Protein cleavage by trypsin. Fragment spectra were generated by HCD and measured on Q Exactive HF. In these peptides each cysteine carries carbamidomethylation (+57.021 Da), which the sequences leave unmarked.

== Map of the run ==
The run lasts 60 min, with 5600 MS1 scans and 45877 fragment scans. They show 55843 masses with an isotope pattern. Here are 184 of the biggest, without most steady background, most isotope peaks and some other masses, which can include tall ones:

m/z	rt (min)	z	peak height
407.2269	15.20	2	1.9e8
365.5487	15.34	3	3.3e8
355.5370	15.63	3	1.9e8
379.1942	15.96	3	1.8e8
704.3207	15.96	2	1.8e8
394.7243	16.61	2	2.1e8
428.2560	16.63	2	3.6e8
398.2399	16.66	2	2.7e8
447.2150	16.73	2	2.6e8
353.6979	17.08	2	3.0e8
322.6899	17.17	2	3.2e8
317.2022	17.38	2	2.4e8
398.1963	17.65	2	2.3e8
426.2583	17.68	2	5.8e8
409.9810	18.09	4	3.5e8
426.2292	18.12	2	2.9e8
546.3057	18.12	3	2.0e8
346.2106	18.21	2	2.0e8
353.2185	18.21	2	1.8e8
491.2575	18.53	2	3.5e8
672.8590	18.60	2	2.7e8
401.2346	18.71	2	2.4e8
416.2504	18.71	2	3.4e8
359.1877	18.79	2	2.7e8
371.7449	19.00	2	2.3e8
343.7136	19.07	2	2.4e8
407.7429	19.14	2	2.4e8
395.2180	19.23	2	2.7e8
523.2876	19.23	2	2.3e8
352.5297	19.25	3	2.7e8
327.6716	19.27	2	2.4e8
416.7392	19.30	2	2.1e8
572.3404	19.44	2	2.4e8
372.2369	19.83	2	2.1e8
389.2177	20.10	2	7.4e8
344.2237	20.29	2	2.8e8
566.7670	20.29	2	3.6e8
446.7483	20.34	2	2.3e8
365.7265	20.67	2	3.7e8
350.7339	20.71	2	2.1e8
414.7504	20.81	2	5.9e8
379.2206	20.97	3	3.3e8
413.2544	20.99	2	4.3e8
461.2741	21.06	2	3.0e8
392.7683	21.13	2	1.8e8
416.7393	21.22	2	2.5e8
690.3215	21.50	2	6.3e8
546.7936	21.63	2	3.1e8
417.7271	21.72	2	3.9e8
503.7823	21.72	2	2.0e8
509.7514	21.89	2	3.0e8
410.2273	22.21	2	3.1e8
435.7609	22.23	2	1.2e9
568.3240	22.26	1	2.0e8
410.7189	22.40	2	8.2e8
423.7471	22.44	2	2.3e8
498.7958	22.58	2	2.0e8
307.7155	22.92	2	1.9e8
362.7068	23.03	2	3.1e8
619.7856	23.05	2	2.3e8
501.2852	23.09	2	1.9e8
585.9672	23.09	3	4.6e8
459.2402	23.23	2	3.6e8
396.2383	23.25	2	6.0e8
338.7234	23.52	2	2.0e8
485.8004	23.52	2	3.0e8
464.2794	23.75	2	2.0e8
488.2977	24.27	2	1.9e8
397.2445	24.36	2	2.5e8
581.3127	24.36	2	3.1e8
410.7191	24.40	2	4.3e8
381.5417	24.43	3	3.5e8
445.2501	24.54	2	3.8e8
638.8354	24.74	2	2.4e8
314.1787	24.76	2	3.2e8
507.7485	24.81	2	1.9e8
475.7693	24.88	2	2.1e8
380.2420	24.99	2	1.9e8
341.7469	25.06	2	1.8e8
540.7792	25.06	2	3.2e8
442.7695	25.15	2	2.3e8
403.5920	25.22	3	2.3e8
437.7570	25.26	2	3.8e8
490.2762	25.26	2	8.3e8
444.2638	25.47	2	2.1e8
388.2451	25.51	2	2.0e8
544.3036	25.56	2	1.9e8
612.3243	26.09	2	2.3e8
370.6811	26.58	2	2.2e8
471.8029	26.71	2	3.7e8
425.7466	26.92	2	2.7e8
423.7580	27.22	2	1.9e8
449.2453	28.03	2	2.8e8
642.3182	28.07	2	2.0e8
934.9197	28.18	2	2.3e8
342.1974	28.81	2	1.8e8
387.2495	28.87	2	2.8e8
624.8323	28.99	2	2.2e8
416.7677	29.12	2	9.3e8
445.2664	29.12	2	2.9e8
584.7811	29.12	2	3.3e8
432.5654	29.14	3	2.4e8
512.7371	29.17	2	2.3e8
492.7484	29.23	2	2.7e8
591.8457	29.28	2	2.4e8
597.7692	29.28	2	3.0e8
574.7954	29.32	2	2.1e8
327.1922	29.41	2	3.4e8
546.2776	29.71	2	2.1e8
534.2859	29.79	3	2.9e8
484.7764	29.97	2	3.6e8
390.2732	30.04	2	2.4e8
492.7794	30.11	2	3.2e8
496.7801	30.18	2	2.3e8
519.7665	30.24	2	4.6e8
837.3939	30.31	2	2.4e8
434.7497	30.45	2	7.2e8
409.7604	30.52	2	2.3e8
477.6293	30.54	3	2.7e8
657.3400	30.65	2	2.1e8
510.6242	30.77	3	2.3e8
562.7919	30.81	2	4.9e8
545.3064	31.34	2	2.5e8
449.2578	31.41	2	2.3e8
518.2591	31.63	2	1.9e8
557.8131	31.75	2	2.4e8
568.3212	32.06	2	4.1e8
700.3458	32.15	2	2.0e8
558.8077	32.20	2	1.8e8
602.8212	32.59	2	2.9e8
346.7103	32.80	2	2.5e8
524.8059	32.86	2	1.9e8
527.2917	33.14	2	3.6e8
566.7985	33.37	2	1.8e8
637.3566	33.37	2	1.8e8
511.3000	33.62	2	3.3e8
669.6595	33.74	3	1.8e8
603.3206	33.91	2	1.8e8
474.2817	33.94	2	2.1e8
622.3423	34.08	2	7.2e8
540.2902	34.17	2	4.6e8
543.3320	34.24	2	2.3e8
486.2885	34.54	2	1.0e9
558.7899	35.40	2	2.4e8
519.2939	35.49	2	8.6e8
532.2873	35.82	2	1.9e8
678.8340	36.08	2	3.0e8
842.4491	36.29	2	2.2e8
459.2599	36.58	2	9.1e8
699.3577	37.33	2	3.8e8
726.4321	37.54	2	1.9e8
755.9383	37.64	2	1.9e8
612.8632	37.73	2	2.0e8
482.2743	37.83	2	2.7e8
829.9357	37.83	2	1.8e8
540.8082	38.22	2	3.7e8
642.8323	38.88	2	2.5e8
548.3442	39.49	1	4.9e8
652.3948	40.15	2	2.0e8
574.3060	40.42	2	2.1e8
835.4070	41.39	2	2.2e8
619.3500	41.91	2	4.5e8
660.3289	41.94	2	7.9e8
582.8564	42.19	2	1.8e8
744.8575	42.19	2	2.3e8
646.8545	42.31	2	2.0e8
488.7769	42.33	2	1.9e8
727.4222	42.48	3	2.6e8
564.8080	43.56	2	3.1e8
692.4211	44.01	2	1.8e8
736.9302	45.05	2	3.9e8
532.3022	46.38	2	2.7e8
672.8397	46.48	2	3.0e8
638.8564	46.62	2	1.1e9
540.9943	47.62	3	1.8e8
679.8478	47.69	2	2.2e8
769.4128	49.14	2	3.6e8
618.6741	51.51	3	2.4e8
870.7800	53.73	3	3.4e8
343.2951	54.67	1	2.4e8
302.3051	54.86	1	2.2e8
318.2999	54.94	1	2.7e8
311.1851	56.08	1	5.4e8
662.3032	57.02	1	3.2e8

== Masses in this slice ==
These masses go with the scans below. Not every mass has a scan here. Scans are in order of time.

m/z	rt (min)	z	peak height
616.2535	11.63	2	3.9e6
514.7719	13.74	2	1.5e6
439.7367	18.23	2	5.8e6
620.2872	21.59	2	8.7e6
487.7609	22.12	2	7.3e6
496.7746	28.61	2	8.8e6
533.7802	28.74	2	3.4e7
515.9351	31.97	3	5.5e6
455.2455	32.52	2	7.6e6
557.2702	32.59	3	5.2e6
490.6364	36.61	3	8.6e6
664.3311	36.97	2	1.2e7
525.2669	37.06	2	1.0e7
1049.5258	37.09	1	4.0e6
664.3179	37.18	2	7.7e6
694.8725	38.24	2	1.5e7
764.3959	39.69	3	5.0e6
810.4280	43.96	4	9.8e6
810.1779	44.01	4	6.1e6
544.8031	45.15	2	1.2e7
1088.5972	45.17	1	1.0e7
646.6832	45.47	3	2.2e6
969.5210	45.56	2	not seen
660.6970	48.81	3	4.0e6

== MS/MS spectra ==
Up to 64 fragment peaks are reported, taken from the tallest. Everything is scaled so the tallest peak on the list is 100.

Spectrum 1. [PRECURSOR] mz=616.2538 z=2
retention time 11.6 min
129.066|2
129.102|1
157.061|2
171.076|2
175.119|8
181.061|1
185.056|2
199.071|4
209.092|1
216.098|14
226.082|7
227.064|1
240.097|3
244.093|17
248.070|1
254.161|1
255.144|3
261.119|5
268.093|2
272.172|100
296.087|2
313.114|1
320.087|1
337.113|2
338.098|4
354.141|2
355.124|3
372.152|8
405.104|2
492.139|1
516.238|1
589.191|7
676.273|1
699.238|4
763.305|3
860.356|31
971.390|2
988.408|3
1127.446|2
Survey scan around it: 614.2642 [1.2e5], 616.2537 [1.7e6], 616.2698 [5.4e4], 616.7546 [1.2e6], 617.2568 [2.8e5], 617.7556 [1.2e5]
Marked peaks: y1+ at 175.119, y2+ at 272.172, y4+ at 516.238, y5+ at 676.273, y6+ at 763.305, y7+ at 860.356, y8+ at 988.408, b2+ at 244.093, b3+ at 372.152, y2-H2O+ at 254.161, y2-NH3+ at 255.144, y8-NH3+ at 971.390, b2-H2O+ at 226.082, b2-NH3+ at 227.064, b3-H2O+ at 354.141, b3-NH3+ at 355.124, b6-NH3+ at 699.238, a2+ at 216.098, internal-SC at 248.070, internal-CED at 405.104, internal-SCED at 492.139, internal-PSCED at 589.191
Candidate: NEQPSCEDPR - high, 99%

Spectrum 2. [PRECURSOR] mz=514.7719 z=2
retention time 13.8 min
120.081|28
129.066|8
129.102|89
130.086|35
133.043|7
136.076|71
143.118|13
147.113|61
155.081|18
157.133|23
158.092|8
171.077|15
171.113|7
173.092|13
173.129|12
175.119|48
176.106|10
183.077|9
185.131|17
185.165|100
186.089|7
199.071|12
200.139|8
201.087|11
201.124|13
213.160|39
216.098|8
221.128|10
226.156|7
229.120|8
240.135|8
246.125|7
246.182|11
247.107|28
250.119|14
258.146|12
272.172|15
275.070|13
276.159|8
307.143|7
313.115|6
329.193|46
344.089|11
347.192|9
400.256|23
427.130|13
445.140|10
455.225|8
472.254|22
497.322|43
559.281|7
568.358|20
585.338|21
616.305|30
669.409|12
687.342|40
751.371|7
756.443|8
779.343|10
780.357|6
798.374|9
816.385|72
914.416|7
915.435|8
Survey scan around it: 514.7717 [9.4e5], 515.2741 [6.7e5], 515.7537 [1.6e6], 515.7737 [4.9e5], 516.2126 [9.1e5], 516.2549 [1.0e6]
Marked peaks: y1+ at 175.119, y4+ at 472.254, y5+ at 559.281, y6+ at 616.305, y7+ at 687.342, y8+ at 816.385, b2+ at 213.160, y1-NH3+ at 158.092, y4-NH3+ at 455.225, y8-H2O+ at 798.374, a2+ at 185.165, internal-AGS at 216.098
Candidate: LVEAGSPAER - high, 99%

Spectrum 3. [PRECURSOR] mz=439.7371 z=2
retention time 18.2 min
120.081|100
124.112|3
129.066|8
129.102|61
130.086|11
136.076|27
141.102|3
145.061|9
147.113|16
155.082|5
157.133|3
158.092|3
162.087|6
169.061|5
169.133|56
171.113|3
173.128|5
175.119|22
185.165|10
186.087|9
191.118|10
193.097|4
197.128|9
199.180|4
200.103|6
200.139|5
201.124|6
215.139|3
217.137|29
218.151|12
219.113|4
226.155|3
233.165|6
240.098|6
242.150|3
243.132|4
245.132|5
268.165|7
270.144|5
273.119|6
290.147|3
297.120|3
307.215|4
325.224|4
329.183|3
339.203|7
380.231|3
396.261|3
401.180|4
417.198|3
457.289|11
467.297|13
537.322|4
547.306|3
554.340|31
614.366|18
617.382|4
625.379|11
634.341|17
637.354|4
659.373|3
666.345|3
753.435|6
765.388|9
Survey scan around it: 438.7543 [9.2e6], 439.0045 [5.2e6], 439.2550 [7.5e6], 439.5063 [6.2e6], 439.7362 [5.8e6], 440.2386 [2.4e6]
Marked peaks: y1+ at 147.113, y2+ at 218.151, y5+ at 547.306, y6+ at 634.341, y7+ at 765.388, b2+ at 245.132, y1-H2O+ at 129.102, y1-NH3+ at 130.086, y2-H2O+ at 200.139, y2-NH3+ at 201.124, y3-H2O+ at 329.183, b4-H2O+ at 401.180, a2+ at 217.137
Candidate: LMSSLEAK - low, 50% / IMSSLEAK - low, 50%
The sequence fits with Ile and with Leu.
Further peaks fit a co-eluting peptide: KPVAAFISGQQAPPGKR (4+, m/z 438.75): y1+ at 175.119, b2+ at 226.155, b3+ at 325.224, b4+ at 396.261, y4+ at 457.289, b5+ at 467.297, y5+ at 554.340, b6+ at 614.366, y6+ at 625.379, y7+ at 753.435

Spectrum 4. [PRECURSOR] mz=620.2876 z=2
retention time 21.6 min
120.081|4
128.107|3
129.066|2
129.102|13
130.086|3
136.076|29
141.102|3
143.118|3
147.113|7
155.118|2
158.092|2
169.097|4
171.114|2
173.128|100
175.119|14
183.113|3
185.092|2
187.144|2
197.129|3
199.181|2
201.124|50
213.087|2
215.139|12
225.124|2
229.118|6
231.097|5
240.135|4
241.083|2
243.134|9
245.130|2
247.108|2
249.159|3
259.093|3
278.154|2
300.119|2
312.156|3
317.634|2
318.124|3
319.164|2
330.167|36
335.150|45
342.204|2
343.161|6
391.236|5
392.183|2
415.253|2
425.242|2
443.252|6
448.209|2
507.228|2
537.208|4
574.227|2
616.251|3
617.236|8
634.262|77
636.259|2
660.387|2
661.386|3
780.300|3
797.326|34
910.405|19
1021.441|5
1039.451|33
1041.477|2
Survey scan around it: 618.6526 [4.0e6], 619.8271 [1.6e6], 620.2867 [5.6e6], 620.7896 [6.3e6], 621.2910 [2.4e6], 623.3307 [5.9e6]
Marked peaks: y1+ at 175.119, y2+ at 335.150, y4+ at 537.208, y5+ at 634.262, y5++ at 317.634, y6+ at 797.326, y7+ at 910.405, y8+ at 1039.451, b2+ at 201.124, b3+ at 330.167, b4+ at 443.252, y1-NH3+ at 158.092, y2-NH3+ at 318.124, y5-H2O+ at 616.251, y5-NH3+ at 617.236, y6-NH3+ at 780.300, y8-H2O+ at 1021.441, b2-H2O+ at 183.113, b3-H2O+ at 312.156, b4-H2O+ at 425.242, a2+ at 173.128, a4+ at 415.253, internal-PS at 185.092, internal-EL-CO at 215.139, internal-EL-H2O at 225.124, internal-VE at 229.118, internal-EL at 243.134, internal-PSD at 300.119, internal-VEL at 342.204, imm(Y) at 136.076
Candidate: TVELYPSDCR - high, 99%

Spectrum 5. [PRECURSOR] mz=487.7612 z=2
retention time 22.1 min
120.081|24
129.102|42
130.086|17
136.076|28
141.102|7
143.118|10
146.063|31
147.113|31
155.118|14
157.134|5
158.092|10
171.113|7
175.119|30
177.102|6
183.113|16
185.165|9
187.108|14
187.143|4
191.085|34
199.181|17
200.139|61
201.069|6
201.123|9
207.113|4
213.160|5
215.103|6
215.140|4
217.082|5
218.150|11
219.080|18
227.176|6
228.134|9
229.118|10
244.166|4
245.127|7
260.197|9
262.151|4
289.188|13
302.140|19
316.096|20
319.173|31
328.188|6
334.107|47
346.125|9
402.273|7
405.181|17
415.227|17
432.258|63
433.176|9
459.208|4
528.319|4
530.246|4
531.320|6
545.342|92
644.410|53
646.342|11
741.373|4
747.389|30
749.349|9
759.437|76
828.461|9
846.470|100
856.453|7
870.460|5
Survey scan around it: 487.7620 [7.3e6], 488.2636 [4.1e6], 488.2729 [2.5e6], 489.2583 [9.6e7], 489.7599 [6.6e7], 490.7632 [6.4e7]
Marked peaks: y1+ at 147.113, y2+ at 218.150, y3+ at 289.188, y4+ at 402.273, y5+ at 531.320, y6+ at 646.342, y7+ at 747.389, b2+ at 228.134, y1-H2O+ at 129.102, y1-NH3+ at 130.086, y2-NH3+ at 201.123, a2+ at 200.139
Candidate: NLTDELAAK - high, 99%

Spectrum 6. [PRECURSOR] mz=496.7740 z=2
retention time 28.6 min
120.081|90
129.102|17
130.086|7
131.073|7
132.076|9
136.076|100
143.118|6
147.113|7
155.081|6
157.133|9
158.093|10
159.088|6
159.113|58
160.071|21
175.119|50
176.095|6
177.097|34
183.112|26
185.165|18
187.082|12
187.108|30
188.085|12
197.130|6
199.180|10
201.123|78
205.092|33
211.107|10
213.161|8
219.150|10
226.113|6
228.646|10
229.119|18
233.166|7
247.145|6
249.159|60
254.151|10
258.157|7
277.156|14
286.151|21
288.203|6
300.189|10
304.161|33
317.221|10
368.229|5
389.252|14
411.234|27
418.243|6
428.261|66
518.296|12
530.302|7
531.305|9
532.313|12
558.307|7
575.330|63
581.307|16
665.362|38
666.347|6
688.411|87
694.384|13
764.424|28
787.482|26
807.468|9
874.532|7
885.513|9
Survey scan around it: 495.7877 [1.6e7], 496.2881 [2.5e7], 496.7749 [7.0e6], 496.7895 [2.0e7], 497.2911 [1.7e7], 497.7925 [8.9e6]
Marked peaks: y1+ at 175.119, y2+ at 288.203, y3+ at 389.252, y4+ at 518.296, y5+ at 665.362, y6+ at 764.424, b2+ at 229.119, y1-NH3+ at 158.093, b2-H2O+ at 211.107, a2+ at 201.123, a3+ at 300.189, imm(F) at 120.081
Candidate: EVVFETLR - high, 99%

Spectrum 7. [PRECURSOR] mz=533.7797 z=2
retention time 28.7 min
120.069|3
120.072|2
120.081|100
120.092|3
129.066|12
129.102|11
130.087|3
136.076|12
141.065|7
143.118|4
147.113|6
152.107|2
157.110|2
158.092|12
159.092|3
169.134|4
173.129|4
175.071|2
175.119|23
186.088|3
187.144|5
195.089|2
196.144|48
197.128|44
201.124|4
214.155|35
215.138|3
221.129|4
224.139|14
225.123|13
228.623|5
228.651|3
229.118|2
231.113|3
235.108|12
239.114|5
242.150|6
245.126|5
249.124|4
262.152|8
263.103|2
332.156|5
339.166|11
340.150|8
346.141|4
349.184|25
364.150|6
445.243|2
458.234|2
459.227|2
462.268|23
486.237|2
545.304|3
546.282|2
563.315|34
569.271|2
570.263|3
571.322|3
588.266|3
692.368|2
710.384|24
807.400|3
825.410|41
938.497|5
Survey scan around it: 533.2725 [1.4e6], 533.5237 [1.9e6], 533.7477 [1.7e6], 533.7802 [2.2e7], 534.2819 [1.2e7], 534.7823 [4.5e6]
Marked peaks: y1+ at 175.119, y2+ at 262.152, y3+ at 349.184, y4+ at 462.268, y5+ at 563.315, y6+ at 710.384, y7+ at 825.410, y8+ at 938.497, b2+ at 242.150, y1-H2O+ at 157.110, y1-NH3+ at 158.092, y2-NH3+ at 245.126, y3-NH3+ at 332.156, y4-NH3+ at 445.243, y5-H2O+ at 545.304, y6-H2O+ at 692.368, y7-H2O+ at 807.400, b2-H2O+ at 224.139, b2-NH3+ at 225.123, b3-H2O+ at 339.166, b3-NH3+ at 340.150, b4-H2O+ at 486.237, b5-NH3+ at 588.266, a2+ at 214.155, internal-LS-CO at 173.129, internal-SS at 175.071, internal-TL-CO at 187.144, internal-TL-H2O at 197.128, internal-LS at 201.124, internal-TL at 215.138, internal-FT-CO at 221.129, internal-LD at 229.118, internal-FT-H2O at 231.113, internal-DF-CO at 235.108, internal-FT at 249.124, internal-DF at 263.103, internal-DFT-H2O at 346.141, internal-DFT at 364.150, imm(F) at 120.081
Candidate: QLDFTLSSR - high, 99%

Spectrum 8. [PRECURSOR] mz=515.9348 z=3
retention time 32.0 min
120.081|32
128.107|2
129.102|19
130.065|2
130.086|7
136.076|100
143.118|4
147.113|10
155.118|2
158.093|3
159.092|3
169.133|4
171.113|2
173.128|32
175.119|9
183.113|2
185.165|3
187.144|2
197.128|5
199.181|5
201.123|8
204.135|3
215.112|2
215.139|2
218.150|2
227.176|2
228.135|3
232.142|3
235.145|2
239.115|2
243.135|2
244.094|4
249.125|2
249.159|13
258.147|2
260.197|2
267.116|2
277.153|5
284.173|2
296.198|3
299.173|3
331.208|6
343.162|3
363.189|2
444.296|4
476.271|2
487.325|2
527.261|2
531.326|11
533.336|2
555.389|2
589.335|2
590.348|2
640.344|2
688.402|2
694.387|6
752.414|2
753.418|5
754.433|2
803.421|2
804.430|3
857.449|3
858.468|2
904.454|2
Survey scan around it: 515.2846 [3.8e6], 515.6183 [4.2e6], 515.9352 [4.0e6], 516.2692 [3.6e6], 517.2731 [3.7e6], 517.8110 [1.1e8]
Marked peaks: y1+ at 147.113, y2+ at 284.173, y4+ at 527.261, y5+ at 640.344, y7+ at 904.454, b2+ at 201.123, y1-H2O+ at 129.102, y1-NH3+ at 130.086, b2-H2O+ at 183.113, a2+ at 173.128, internal-VQ at 228.135, internal-QD at 244.094, internal-YI-CO at 249.159, internal-YI at 277.153, internal-VQD at 343.162, imm(Y) at 136.076
Candidate: TVQDVVTYIDQHK - fairly high, 85% / none of these - very low, 15%
Further peaks fit a co-eluting peptide: SKADIAVYYSLVGR (3+, m/z 514.62): y1+ at 175.119, y2+ at 232.142, y3+ at 331.208, y4+ at 444.296, y5+ at 531.326, y6+ at 694.387, y7+ at 857.449

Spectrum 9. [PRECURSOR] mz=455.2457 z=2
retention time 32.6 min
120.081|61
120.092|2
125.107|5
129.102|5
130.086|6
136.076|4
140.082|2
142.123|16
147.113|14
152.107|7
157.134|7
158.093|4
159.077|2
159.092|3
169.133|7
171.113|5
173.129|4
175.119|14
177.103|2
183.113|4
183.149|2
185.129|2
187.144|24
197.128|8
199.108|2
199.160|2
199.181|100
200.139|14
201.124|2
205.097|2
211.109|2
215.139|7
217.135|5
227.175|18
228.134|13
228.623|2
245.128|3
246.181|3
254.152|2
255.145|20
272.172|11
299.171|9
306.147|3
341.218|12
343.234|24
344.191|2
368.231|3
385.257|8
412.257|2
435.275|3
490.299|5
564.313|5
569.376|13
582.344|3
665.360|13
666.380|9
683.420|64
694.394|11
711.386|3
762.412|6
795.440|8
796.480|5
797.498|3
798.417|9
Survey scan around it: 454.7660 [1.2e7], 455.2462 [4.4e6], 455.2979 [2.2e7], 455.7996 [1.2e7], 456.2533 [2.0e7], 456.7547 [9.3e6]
Marked peaks: y1+ at 175.119, y3+ at 435.275, y4+ at 564.313, y5+ at 665.360, y6+ at 762.412, b2+ at 245.128, y1-NH3+ at 158.093, a2+ at 217.135, imm(F) at 120.081
Candidate: FPTELFR - high, 99%

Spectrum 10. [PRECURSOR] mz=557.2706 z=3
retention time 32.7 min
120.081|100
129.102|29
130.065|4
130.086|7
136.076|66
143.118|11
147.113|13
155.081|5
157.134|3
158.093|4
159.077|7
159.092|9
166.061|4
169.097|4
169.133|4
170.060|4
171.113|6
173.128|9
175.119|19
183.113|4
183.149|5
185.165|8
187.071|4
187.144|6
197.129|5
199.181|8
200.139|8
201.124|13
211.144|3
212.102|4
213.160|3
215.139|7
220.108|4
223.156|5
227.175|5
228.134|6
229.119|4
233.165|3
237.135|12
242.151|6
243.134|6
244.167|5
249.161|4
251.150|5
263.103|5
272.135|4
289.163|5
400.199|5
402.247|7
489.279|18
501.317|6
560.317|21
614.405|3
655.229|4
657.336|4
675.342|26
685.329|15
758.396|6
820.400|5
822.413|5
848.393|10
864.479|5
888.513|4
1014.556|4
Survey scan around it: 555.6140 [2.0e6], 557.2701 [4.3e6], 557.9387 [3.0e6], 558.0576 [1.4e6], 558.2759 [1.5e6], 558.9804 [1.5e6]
Marked peaks: y1+ at 175.119, y2+ at 289.163, y3+ at 402.247, y4+ at 489.279, y5+ at 560.317, y6+ at 675.342, y7+ at 822.413, b2+ at 237.135, b3+ at 400.199, b6+ at 685.329, b7+ at 848.393, y1-NH3+ at 158.093, y2-NH3+ at 272.135, y6-H2O+ at 657.336, b4-H2O++ at 220.108, a7+ at 820.400, internal-GL-CO at 143.118, internal-AS at 159.077, internal-GL at 171.113, internal-SI-CO at 173.128, internal-SI-H2O at 183.113, internal-DA at 187.071, internal-IN-CO at 200.139, internal-SI at 201.124, internal-IN at 228.134, internal-LD at 229.119, internal-FD at 263.103, imm(F) at 120.081, imm(Y) at 136.076
Candidate: VHYGLDYFDASINR - high, 99%

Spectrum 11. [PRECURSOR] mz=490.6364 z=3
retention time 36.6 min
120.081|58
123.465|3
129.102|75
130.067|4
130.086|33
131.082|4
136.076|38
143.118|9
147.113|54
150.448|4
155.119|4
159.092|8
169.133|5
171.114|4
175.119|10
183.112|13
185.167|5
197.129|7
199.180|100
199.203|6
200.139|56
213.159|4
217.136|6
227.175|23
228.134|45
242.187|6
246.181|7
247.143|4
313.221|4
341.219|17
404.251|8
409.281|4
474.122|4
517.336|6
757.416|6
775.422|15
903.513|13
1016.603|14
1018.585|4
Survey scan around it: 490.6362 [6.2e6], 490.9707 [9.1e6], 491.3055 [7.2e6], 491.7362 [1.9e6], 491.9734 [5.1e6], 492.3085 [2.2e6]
Marked peaks: y1+ at 147.113, y2+ at 246.181, y4+ at 404.251, y5+ at 517.336, y7+ at 775.422, y8+ at 903.513, y9+ at 1016.603, b2+ at 227.175, b3+ at 341.219, y1-H2O+ at 129.102, y1-NH3+ at 130.086, y7-H2O+ at 757.416, a2+ at 199.180, a3+ at 313.221, internal-AV-CO at 143.118, internal-AV at 171.114, internal-LN-CO at 200.139, internal-LN at 228.134, internal-IK at 242.187
Candidate: ILNIIKEELSAVK - high, 99%

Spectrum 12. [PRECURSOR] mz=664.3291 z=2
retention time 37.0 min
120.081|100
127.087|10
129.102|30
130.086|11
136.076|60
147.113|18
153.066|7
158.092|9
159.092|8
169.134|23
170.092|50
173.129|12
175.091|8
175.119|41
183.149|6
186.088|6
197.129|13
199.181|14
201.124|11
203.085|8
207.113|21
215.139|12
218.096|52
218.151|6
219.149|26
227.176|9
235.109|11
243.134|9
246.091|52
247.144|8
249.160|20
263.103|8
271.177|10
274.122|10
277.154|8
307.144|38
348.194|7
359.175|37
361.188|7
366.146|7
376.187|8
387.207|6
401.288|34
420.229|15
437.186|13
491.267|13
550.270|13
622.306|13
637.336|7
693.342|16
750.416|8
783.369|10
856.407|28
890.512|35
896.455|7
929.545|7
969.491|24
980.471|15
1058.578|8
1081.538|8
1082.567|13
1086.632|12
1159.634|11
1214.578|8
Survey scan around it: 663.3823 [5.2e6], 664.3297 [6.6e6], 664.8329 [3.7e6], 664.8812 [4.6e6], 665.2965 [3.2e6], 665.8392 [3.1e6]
Marked peaks: y1+ at 147.113, y2+ at 307.144, y3+ at 420.229, y4+ at 491.267, y5+ at 622.306, y6+ at 693.342, y7+ at 856.407, y8+ at 969.491, y9+ at 1082.567, b2+ at 246.091, b3+ at 359.175, y1-H2O+ at 129.102, y1-NH3+ at 130.086, a2+ at 218.096, internal-AMA at 274.122, internal-IYA at 348.194, internal-YAM at 366.146, internal-AMAI at 387.207, internal-YAMA at 437.186, imm(Y) at 136.076
Candidate: NMIIYAMAICK - high, 99%

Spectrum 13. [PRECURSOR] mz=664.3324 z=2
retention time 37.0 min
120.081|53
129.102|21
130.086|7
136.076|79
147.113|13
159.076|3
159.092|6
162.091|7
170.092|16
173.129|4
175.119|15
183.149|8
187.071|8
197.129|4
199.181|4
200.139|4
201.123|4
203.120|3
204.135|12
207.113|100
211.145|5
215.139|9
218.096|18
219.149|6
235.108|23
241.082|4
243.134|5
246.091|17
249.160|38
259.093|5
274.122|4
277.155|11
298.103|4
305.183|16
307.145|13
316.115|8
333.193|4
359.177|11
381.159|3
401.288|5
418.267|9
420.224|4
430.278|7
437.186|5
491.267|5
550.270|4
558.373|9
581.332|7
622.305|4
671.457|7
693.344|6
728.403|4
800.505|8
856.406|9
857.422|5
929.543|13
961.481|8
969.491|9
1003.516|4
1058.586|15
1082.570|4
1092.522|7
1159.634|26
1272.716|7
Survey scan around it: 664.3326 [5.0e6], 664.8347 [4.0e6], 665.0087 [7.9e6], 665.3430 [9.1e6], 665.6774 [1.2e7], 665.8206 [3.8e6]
The same precursor as scan 12 and at about the same time. Shared peaks include scan 12's y2+, y3+, y4+, y5+, y6+, y7+, y8+ and y9+.
Marked peaks: y1+ at 147.113, y2+ at 307.145, y3+ at 420.224, y4+ at 491.267, y5+ at 622.305, y6+ at 693.344, y7+ at 856.406, y8+ at 969.491, y9+ at 1082.570, b2+ at 246.091, b3+ at 359.177, y1-H2O+ at 129.102, y1-NH3+ at 130.086, b9-H2O+ at 1003.516, a2+ at 218.096, internal-AMA at 274.122, internal-YAMA at 437.186, imm(Y) at 136.076
Candidate: NMIIYAMAICK - high, 99%
Further peaks fit a co-eluting peptide: YLEGEELTEEEIKAALR (3+, m/z 665.01): y1+ at 175.119, b2+ at 277.155, y4+ at 430.278, y5+ at 558.373, y6+ at 671.457, y7+ at 800.505, y8+ at 929.543, y9+ at 1058.586, y10+ at 1159.634, y11+ at 1272.716

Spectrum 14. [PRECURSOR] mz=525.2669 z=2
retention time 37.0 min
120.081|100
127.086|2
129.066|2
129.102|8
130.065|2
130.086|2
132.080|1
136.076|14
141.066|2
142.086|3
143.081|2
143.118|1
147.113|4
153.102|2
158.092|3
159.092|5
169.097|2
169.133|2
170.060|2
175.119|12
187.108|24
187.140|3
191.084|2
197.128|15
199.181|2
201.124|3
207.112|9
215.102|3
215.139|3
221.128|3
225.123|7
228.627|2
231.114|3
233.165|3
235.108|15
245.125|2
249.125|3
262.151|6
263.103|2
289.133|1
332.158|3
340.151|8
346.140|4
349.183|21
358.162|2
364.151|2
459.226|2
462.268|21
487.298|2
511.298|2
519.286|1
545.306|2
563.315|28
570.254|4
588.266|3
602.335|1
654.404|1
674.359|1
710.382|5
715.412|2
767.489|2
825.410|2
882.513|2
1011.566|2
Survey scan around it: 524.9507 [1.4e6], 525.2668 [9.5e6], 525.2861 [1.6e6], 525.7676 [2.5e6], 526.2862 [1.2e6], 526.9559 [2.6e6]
Against scan 7, the neutral mass is about 17.03 Da lighter. Recurring here: scan 7's y1+, y2+, y3+, y4+, y5+, y6+ and y7+. Moved by the same mass: that scan's b2+ to 225.123.
Marked peaks: y1+ at 175.119, y2+ at 262.151, y3+ at 349.183, y4+ at 462.268, y5+ at 563.315, y6+ at 710.382, y7+ at 825.410, b2+ at 225.123, b3+ at 340.151, b5+ at 588.266, y1-NH3+ at 158.092, y2-NH3+ at 245.125, y3-NH3+ at 332.158, y5-H2O+ at 545.306, b2-H2O+ at 207.112, b5-H2O+ at 570.254, a2+ at 197.128, internal-LS at 201.124, internal-TL at 215.139, internal-FT-CO at 221.128, internal-FT-H2O at 231.114, internal-DF-CO at 235.108, internal-FT at 249.125, internal-DF at 263.103, internal-DFT-H2O at 346.140, internal-DFT at 364.151, imm(F) at 120.081
Candidate: [-17.0265]-QLDFTLSSR - high, 99%

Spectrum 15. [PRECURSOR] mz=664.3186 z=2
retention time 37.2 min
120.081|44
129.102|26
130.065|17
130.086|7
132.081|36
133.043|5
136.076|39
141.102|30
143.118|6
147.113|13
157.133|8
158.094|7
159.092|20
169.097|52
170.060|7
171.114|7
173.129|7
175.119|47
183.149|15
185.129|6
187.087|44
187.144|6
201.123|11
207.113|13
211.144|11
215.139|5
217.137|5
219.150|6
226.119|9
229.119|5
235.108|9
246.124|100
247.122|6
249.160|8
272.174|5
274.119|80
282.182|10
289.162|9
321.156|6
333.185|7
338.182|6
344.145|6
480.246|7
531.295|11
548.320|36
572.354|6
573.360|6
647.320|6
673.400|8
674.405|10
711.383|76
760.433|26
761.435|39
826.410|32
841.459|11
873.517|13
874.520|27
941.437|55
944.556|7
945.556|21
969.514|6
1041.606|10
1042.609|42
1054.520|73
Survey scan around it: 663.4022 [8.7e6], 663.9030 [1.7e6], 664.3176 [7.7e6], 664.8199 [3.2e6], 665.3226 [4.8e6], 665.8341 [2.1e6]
Marked peaks: y1+ at 175.119, y2+ at 338.182, y4+ at 548.320, y5+ at 711.383, y6+ at 826.410, y7+ at 941.437, y8+ at 1054.520, b2+ at 274.119, y1-NH3+ at 158.094, y2-NH3+ at 321.156, y4-NH3+ at 531.295, a2+ at 246.124, internal-PI-CO at 183.149, internal-LD-CO at 201.123, internal-PI at 211.144, internal-LD at 229.119, internal-LDD at 344.145, imm(Y) at 136.076, imm(W) at 159.092
Candidate: SWLDDYPIYR - high, 99%

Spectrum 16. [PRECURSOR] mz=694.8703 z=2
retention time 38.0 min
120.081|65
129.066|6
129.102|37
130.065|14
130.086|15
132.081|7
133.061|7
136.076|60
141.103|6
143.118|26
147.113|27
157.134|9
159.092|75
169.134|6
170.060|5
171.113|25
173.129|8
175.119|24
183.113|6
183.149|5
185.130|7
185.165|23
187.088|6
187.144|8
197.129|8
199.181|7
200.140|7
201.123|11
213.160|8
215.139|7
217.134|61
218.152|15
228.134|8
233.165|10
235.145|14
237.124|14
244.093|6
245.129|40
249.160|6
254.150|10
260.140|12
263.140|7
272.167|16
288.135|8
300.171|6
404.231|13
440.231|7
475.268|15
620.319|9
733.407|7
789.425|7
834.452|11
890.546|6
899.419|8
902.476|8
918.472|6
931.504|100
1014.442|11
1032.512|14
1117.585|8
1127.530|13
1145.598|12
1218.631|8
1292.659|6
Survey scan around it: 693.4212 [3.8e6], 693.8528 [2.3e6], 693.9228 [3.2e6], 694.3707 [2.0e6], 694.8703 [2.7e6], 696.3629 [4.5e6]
Marked peaks: y1+ at 175.119, y5+ at 620.319, y6+ at 733.407, y7+ at 834.452, y8+ at 931.504, y9+ at 1117.585, y10+ at 1218.631, b2+ at 171.113, b3-H2O+ at 254.150, b4-H2O+ at 440.231, a2+ at 143.118, imm(W) at 159.092
Candidate: AVTWPTICALTR - high, 99%

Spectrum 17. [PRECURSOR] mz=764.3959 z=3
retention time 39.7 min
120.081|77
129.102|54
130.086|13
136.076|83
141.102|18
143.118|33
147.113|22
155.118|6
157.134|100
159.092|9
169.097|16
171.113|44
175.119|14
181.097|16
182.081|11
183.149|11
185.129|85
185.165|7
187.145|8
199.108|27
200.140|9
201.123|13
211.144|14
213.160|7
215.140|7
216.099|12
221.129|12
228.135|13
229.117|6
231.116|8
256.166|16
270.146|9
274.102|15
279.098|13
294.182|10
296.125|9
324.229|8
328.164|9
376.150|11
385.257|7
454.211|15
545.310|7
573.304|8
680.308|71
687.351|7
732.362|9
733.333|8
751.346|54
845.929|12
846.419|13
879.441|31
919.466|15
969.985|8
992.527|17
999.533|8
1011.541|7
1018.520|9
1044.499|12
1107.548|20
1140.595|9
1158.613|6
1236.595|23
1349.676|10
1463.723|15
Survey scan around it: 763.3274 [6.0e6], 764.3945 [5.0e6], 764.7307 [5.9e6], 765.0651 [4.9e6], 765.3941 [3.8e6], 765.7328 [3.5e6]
Marked peaks: y1+ at 147.113, y2+ at 294.182, y3+ at 454.211, y5+ at 680.308, y6+ at 751.346, y7+ at 879.441, y8+ at 992.527, y9+ at 1107.548, y10+ at 1236.595, y11+ at 1349.676, y12+ at 1463.723, y12++ at 732.362, y15++ at 845.929, y16++ at 919.466, y17++ at 969.985, y18++ at 1018.520, b2+ at 185.129, b3+ at 256.166, y1-H2O+ at 129.102, y1-NH3+ at 130.086, y6-H2O+ at 733.333, a2+ at 157.134, internal-AP-CO at 141.102, internal-GI-CO at 143.118, internal-AP at 169.097, internal-GI at 171.113, internal-PT-H2O at 181.097, internal-PT at 199.108, internal-KA at 200.140, internal-DI-CO at 201.123, internal-IN at 228.135, internal-DI at 229.117, internal-APT at 270.146, internal-PTFGGI at 573.304, imm(F) at 120.081
Candidate: AIAPTFGGINLEDIKAPECFK - high, 99%

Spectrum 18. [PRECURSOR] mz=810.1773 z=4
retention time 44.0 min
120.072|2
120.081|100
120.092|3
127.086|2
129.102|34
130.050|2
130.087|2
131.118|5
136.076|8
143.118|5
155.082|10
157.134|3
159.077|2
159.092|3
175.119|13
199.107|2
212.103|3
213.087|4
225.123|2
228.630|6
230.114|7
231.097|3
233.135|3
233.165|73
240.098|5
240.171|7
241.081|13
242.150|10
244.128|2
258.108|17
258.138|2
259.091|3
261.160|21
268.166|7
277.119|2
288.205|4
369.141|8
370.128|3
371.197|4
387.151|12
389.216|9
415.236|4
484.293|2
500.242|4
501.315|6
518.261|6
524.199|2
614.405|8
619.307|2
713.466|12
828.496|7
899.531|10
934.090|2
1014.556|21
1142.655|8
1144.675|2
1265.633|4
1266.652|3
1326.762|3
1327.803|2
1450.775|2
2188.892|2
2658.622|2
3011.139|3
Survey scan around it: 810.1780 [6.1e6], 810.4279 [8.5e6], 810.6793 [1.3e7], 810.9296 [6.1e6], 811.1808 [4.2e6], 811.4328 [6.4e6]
Marked peaks: y1+ at 175.119, y2+ at 288.205, y4+ at 501.315, y5+ at 614.405, y6+ at 713.466, y7+ at 828.496, y8+ at 899.531, y9+ at 1014.556, y10+ at 1142.655, y12+ at 1326.762, b2+ at 261.160, b3+ at 389.216, b4+ at 518.261, y4-NH3+ at 484.293, a2+ at 233.165, internal-PG-CO at 127.086, internal-PG at 155.082, internal-QE-CO at 230.114, internal-EE-CO at 231.097, internal-QE-H2O at 240.098, internal-EE-H2O at 241.081, internal-LQ at 242.150, internal-KD at 244.128, internal-QE at 258.108, internal-EE at 259.091, internal-PGI at 268.166, internal-QEE-H2O at 369.141, internal-QEE at 387.151, internal-PGIF at 415.236, imm(F) at 120.081
Candidate: FLQEEPGIFVHDRVEDAIKDADVINVLR - fairly high, 90%

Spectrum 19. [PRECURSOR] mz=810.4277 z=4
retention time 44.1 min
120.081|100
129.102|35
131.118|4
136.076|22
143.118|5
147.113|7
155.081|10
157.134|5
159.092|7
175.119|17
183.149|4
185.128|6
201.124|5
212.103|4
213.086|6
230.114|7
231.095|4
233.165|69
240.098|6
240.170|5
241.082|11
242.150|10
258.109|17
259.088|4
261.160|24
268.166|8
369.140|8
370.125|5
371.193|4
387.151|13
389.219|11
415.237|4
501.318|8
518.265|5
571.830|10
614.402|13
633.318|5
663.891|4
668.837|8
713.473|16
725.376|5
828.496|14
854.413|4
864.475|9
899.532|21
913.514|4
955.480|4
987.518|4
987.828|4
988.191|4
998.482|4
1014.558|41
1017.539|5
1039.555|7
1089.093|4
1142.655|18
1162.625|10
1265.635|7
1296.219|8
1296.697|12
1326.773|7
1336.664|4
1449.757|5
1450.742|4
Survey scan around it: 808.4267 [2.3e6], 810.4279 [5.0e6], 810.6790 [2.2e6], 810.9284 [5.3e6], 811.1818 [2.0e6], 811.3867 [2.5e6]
Marked peaks: y1+ at 175.119, y4+ at 501.318, y5+ at 614.402, y6+ at 713.473, y7+ at 828.496, y8+ at 899.532, y9+ at 1014.558, y10+ at 1142.655, y10++ at 571.830, y12+ at 1326.773, y12++ at 663.891, y16++ at 913.514, y18++ at 1039.555, y19++ at 1089.093, y20++ at 1162.625, y23++ at 1296.219, y23+++ at 864.475, b2+ at 261.160, b3+ at 389.219, b4+ at 518.265, a2+ at 233.165, internal-PG at 155.081, internal-AI-CO at 157.134, internal-AI at 185.128, internal-QE-CO at 230.114, internal-QE-H2O at 240.098, internal-LQ at 242.150, internal-QE at 258.109, internal-PGI at 268.166, internal-QEE-H2O at 369.140, internal-LQE at 371.193, internal-QEE at 387.151, internal-PGIF at 415.237, imm(F) at 120.081
Candidate: FLQEEPGIFVHDRVEDAIKDADVINVLR at M+1 - high, 99%

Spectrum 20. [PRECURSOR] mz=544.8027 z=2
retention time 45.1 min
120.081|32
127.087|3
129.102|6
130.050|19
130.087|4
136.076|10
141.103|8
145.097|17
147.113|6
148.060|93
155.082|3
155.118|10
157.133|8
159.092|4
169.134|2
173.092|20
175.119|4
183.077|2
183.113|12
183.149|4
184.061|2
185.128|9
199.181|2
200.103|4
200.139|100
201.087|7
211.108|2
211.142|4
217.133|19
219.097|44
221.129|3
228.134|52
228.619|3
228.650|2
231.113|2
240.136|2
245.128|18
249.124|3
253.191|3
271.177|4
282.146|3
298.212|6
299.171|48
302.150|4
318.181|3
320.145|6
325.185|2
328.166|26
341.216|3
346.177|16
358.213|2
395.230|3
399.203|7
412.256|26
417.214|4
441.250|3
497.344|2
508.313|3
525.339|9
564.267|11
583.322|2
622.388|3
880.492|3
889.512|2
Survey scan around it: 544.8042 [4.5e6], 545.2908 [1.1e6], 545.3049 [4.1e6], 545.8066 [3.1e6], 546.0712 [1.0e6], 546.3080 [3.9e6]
Marked peaks: y1+ at 148.060, y2+ at 219.097, y3+ at 320.145, y5+ at 564.267, b2+ at 228.134, b3+ at 299.171, b4+ at 412.256, b5+ at 525.339, b6+ at 622.388, y1-H2O+ at 130.050, y2-H2O+ at 201.087, b2-NH3+ at 211.108, b3-NH3+ at 282.146, b4-NH3+ at 395.230, b5-NH3+ at 508.313, a2+ at 200.139, a3+ at 271.177, a5+ at 497.344, internal-TA-CO at 145.097, internal-TA-H2O at 155.082, internal-IA-CO at 157.133, internal-TA at 173.092, internal-LP-CO at 183.149, internal-IA at 185.128, internal-LP at 211.142, internal-PF-CO at 217.133, internal-FT-CO at 221.129, internal-FT-H2O at 231.113, internal-PF at 245.128, internal-FT at 249.124, internal-IAL at 298.212, internal-PFT-H2O at 328.166, internal-PFT at 346.177, internal-LPF at 358.213, internal-PFTA at 417.214, imm(F) at 120.081
Candidate: NIALLPFTAE - high, 99%

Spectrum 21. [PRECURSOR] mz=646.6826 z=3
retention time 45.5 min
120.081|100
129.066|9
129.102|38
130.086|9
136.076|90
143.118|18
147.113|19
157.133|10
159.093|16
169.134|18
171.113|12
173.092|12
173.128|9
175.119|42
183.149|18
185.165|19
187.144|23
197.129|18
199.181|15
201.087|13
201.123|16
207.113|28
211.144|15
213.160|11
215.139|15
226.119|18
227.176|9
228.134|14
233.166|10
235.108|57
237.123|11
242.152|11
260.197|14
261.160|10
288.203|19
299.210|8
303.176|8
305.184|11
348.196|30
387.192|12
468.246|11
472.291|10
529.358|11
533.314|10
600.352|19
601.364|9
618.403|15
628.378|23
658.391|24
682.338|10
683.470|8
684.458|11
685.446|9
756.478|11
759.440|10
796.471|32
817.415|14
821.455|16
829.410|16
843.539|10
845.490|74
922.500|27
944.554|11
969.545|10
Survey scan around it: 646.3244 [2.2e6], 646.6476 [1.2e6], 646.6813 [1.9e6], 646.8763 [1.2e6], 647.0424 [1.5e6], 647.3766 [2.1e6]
Marked peaks: y1+ at 147.113, y3+ at 305.184, y4+ at 468.246, y6+ at 682.338, y7+ at 829.410, y1-H2O+ at 129.102, y1-NH3+ at 130.086, imm(F) at 120.081, imm(Y) at 136.076
Candidate: AAGQNLVQITLFDVYTGK - fairly high, 85% / none of these - very low, 15%

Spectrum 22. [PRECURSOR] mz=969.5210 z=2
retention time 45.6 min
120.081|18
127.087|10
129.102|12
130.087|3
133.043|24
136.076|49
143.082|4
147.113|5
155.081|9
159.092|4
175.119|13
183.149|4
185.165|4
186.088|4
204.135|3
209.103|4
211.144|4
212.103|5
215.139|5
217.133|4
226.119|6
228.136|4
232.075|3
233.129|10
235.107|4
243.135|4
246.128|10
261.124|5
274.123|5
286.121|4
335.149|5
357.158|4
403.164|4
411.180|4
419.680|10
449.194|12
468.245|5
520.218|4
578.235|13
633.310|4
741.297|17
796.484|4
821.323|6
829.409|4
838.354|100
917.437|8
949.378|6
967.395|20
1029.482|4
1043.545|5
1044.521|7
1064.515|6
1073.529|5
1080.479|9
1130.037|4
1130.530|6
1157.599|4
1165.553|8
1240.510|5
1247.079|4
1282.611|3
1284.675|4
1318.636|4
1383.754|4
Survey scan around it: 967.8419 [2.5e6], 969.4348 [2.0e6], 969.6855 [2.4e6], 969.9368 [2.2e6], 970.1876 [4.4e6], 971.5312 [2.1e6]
Same neutral mass as scan 21, at another charge and at about the same time. The peaks in common include scan 21's y1+, y4+ and y7+.
Marked peaks: y1+ at 147.113, y2+ at 204.135, y4+ at 468.245, y7+ at 829.409, y9+ at 1043.545, y11+ at 1284.675, y12+ at 1383.754, b2+ at 143.082, y1-H2O+ at 129.102, y1-NH3+ at 130.087, imm(F) at 120.081, imm(Y) at 136.076
Candidate: AAGQNLVQITLFDVYTGK - fairly high, 90%

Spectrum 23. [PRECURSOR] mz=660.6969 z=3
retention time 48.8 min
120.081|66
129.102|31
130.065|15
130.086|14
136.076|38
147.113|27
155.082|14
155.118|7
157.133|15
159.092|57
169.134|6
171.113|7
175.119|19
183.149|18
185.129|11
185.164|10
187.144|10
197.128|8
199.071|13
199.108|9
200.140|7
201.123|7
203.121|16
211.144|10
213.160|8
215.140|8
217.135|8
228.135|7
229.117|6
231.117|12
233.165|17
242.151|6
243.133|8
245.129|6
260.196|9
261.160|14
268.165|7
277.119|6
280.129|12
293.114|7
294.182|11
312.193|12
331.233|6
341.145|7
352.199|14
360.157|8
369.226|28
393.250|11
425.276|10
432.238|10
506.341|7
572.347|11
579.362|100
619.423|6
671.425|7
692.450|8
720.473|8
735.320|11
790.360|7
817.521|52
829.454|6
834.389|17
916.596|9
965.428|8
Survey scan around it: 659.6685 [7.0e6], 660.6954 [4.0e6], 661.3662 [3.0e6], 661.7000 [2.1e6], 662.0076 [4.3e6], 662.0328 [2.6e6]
Marked peaks: y1+ at 147.113, y3+ at 393.250, y3++ at 197.128, y4+ at 506.341, y5+ at 619.423, y6+ at 720.473, y7+ at 817.521, y8+ at 916.596, b2+ at 185.129, b6+ at 735.320, b7+ at 834.389, b8+ at 965.428, y1-H2O+ at 129.102, y1-NH3+ at 130.086, a2+ at 157.133, internal-PTL-H2O at 294.182, internal-PTL at 312.193, internal-EVM at 360.157, internal-PTLL at 425.276, internal-PTLLF at 572.347, imm(F) at 120.081, imm(Y) at 136.076
Candidate: LAEEYEVMVVPTLLFVK - high, 99%

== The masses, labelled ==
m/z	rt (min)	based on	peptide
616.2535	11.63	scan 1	NEQPSCEDPR
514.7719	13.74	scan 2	LVEAGSPAER
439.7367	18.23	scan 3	LMSSLEAK (I or L uncertain)
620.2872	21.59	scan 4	TVELYPSDCR
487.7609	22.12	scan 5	NLTDELAAK
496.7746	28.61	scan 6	EVVFETLR
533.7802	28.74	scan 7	QLDFTLSSR
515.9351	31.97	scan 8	TVQDVVTYIDQHK
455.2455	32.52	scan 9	FPTELFR
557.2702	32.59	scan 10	VHYGLDYFDASINR
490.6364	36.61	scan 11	ILNIIKEELSAVK
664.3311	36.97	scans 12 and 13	NMIIYAMAICK
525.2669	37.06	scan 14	[-17.0265]-QLDFTLSSR
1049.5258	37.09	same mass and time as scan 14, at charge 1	[-17.0265]-QLDFTLSSR
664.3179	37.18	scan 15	SWLDDYPIYR
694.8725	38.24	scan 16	AVTWPTICALTR
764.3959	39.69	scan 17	AIAPTFGGINLEDIKAPECFK
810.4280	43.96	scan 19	FLQEEPGIFVHDRVEDAIKDADVINVLR at M+1
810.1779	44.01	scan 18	FLQEEPGIFVHDRVEDAIKDADVINVLR
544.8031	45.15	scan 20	NIALLPFTAE
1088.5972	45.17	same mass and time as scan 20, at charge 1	NIALLPFTAE
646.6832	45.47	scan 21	AAGQNLVQITLFDVYTGK
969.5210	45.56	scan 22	AAGQNLVQITLFDVYTGK
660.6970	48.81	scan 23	LAEEYEVMVVPTLLFVK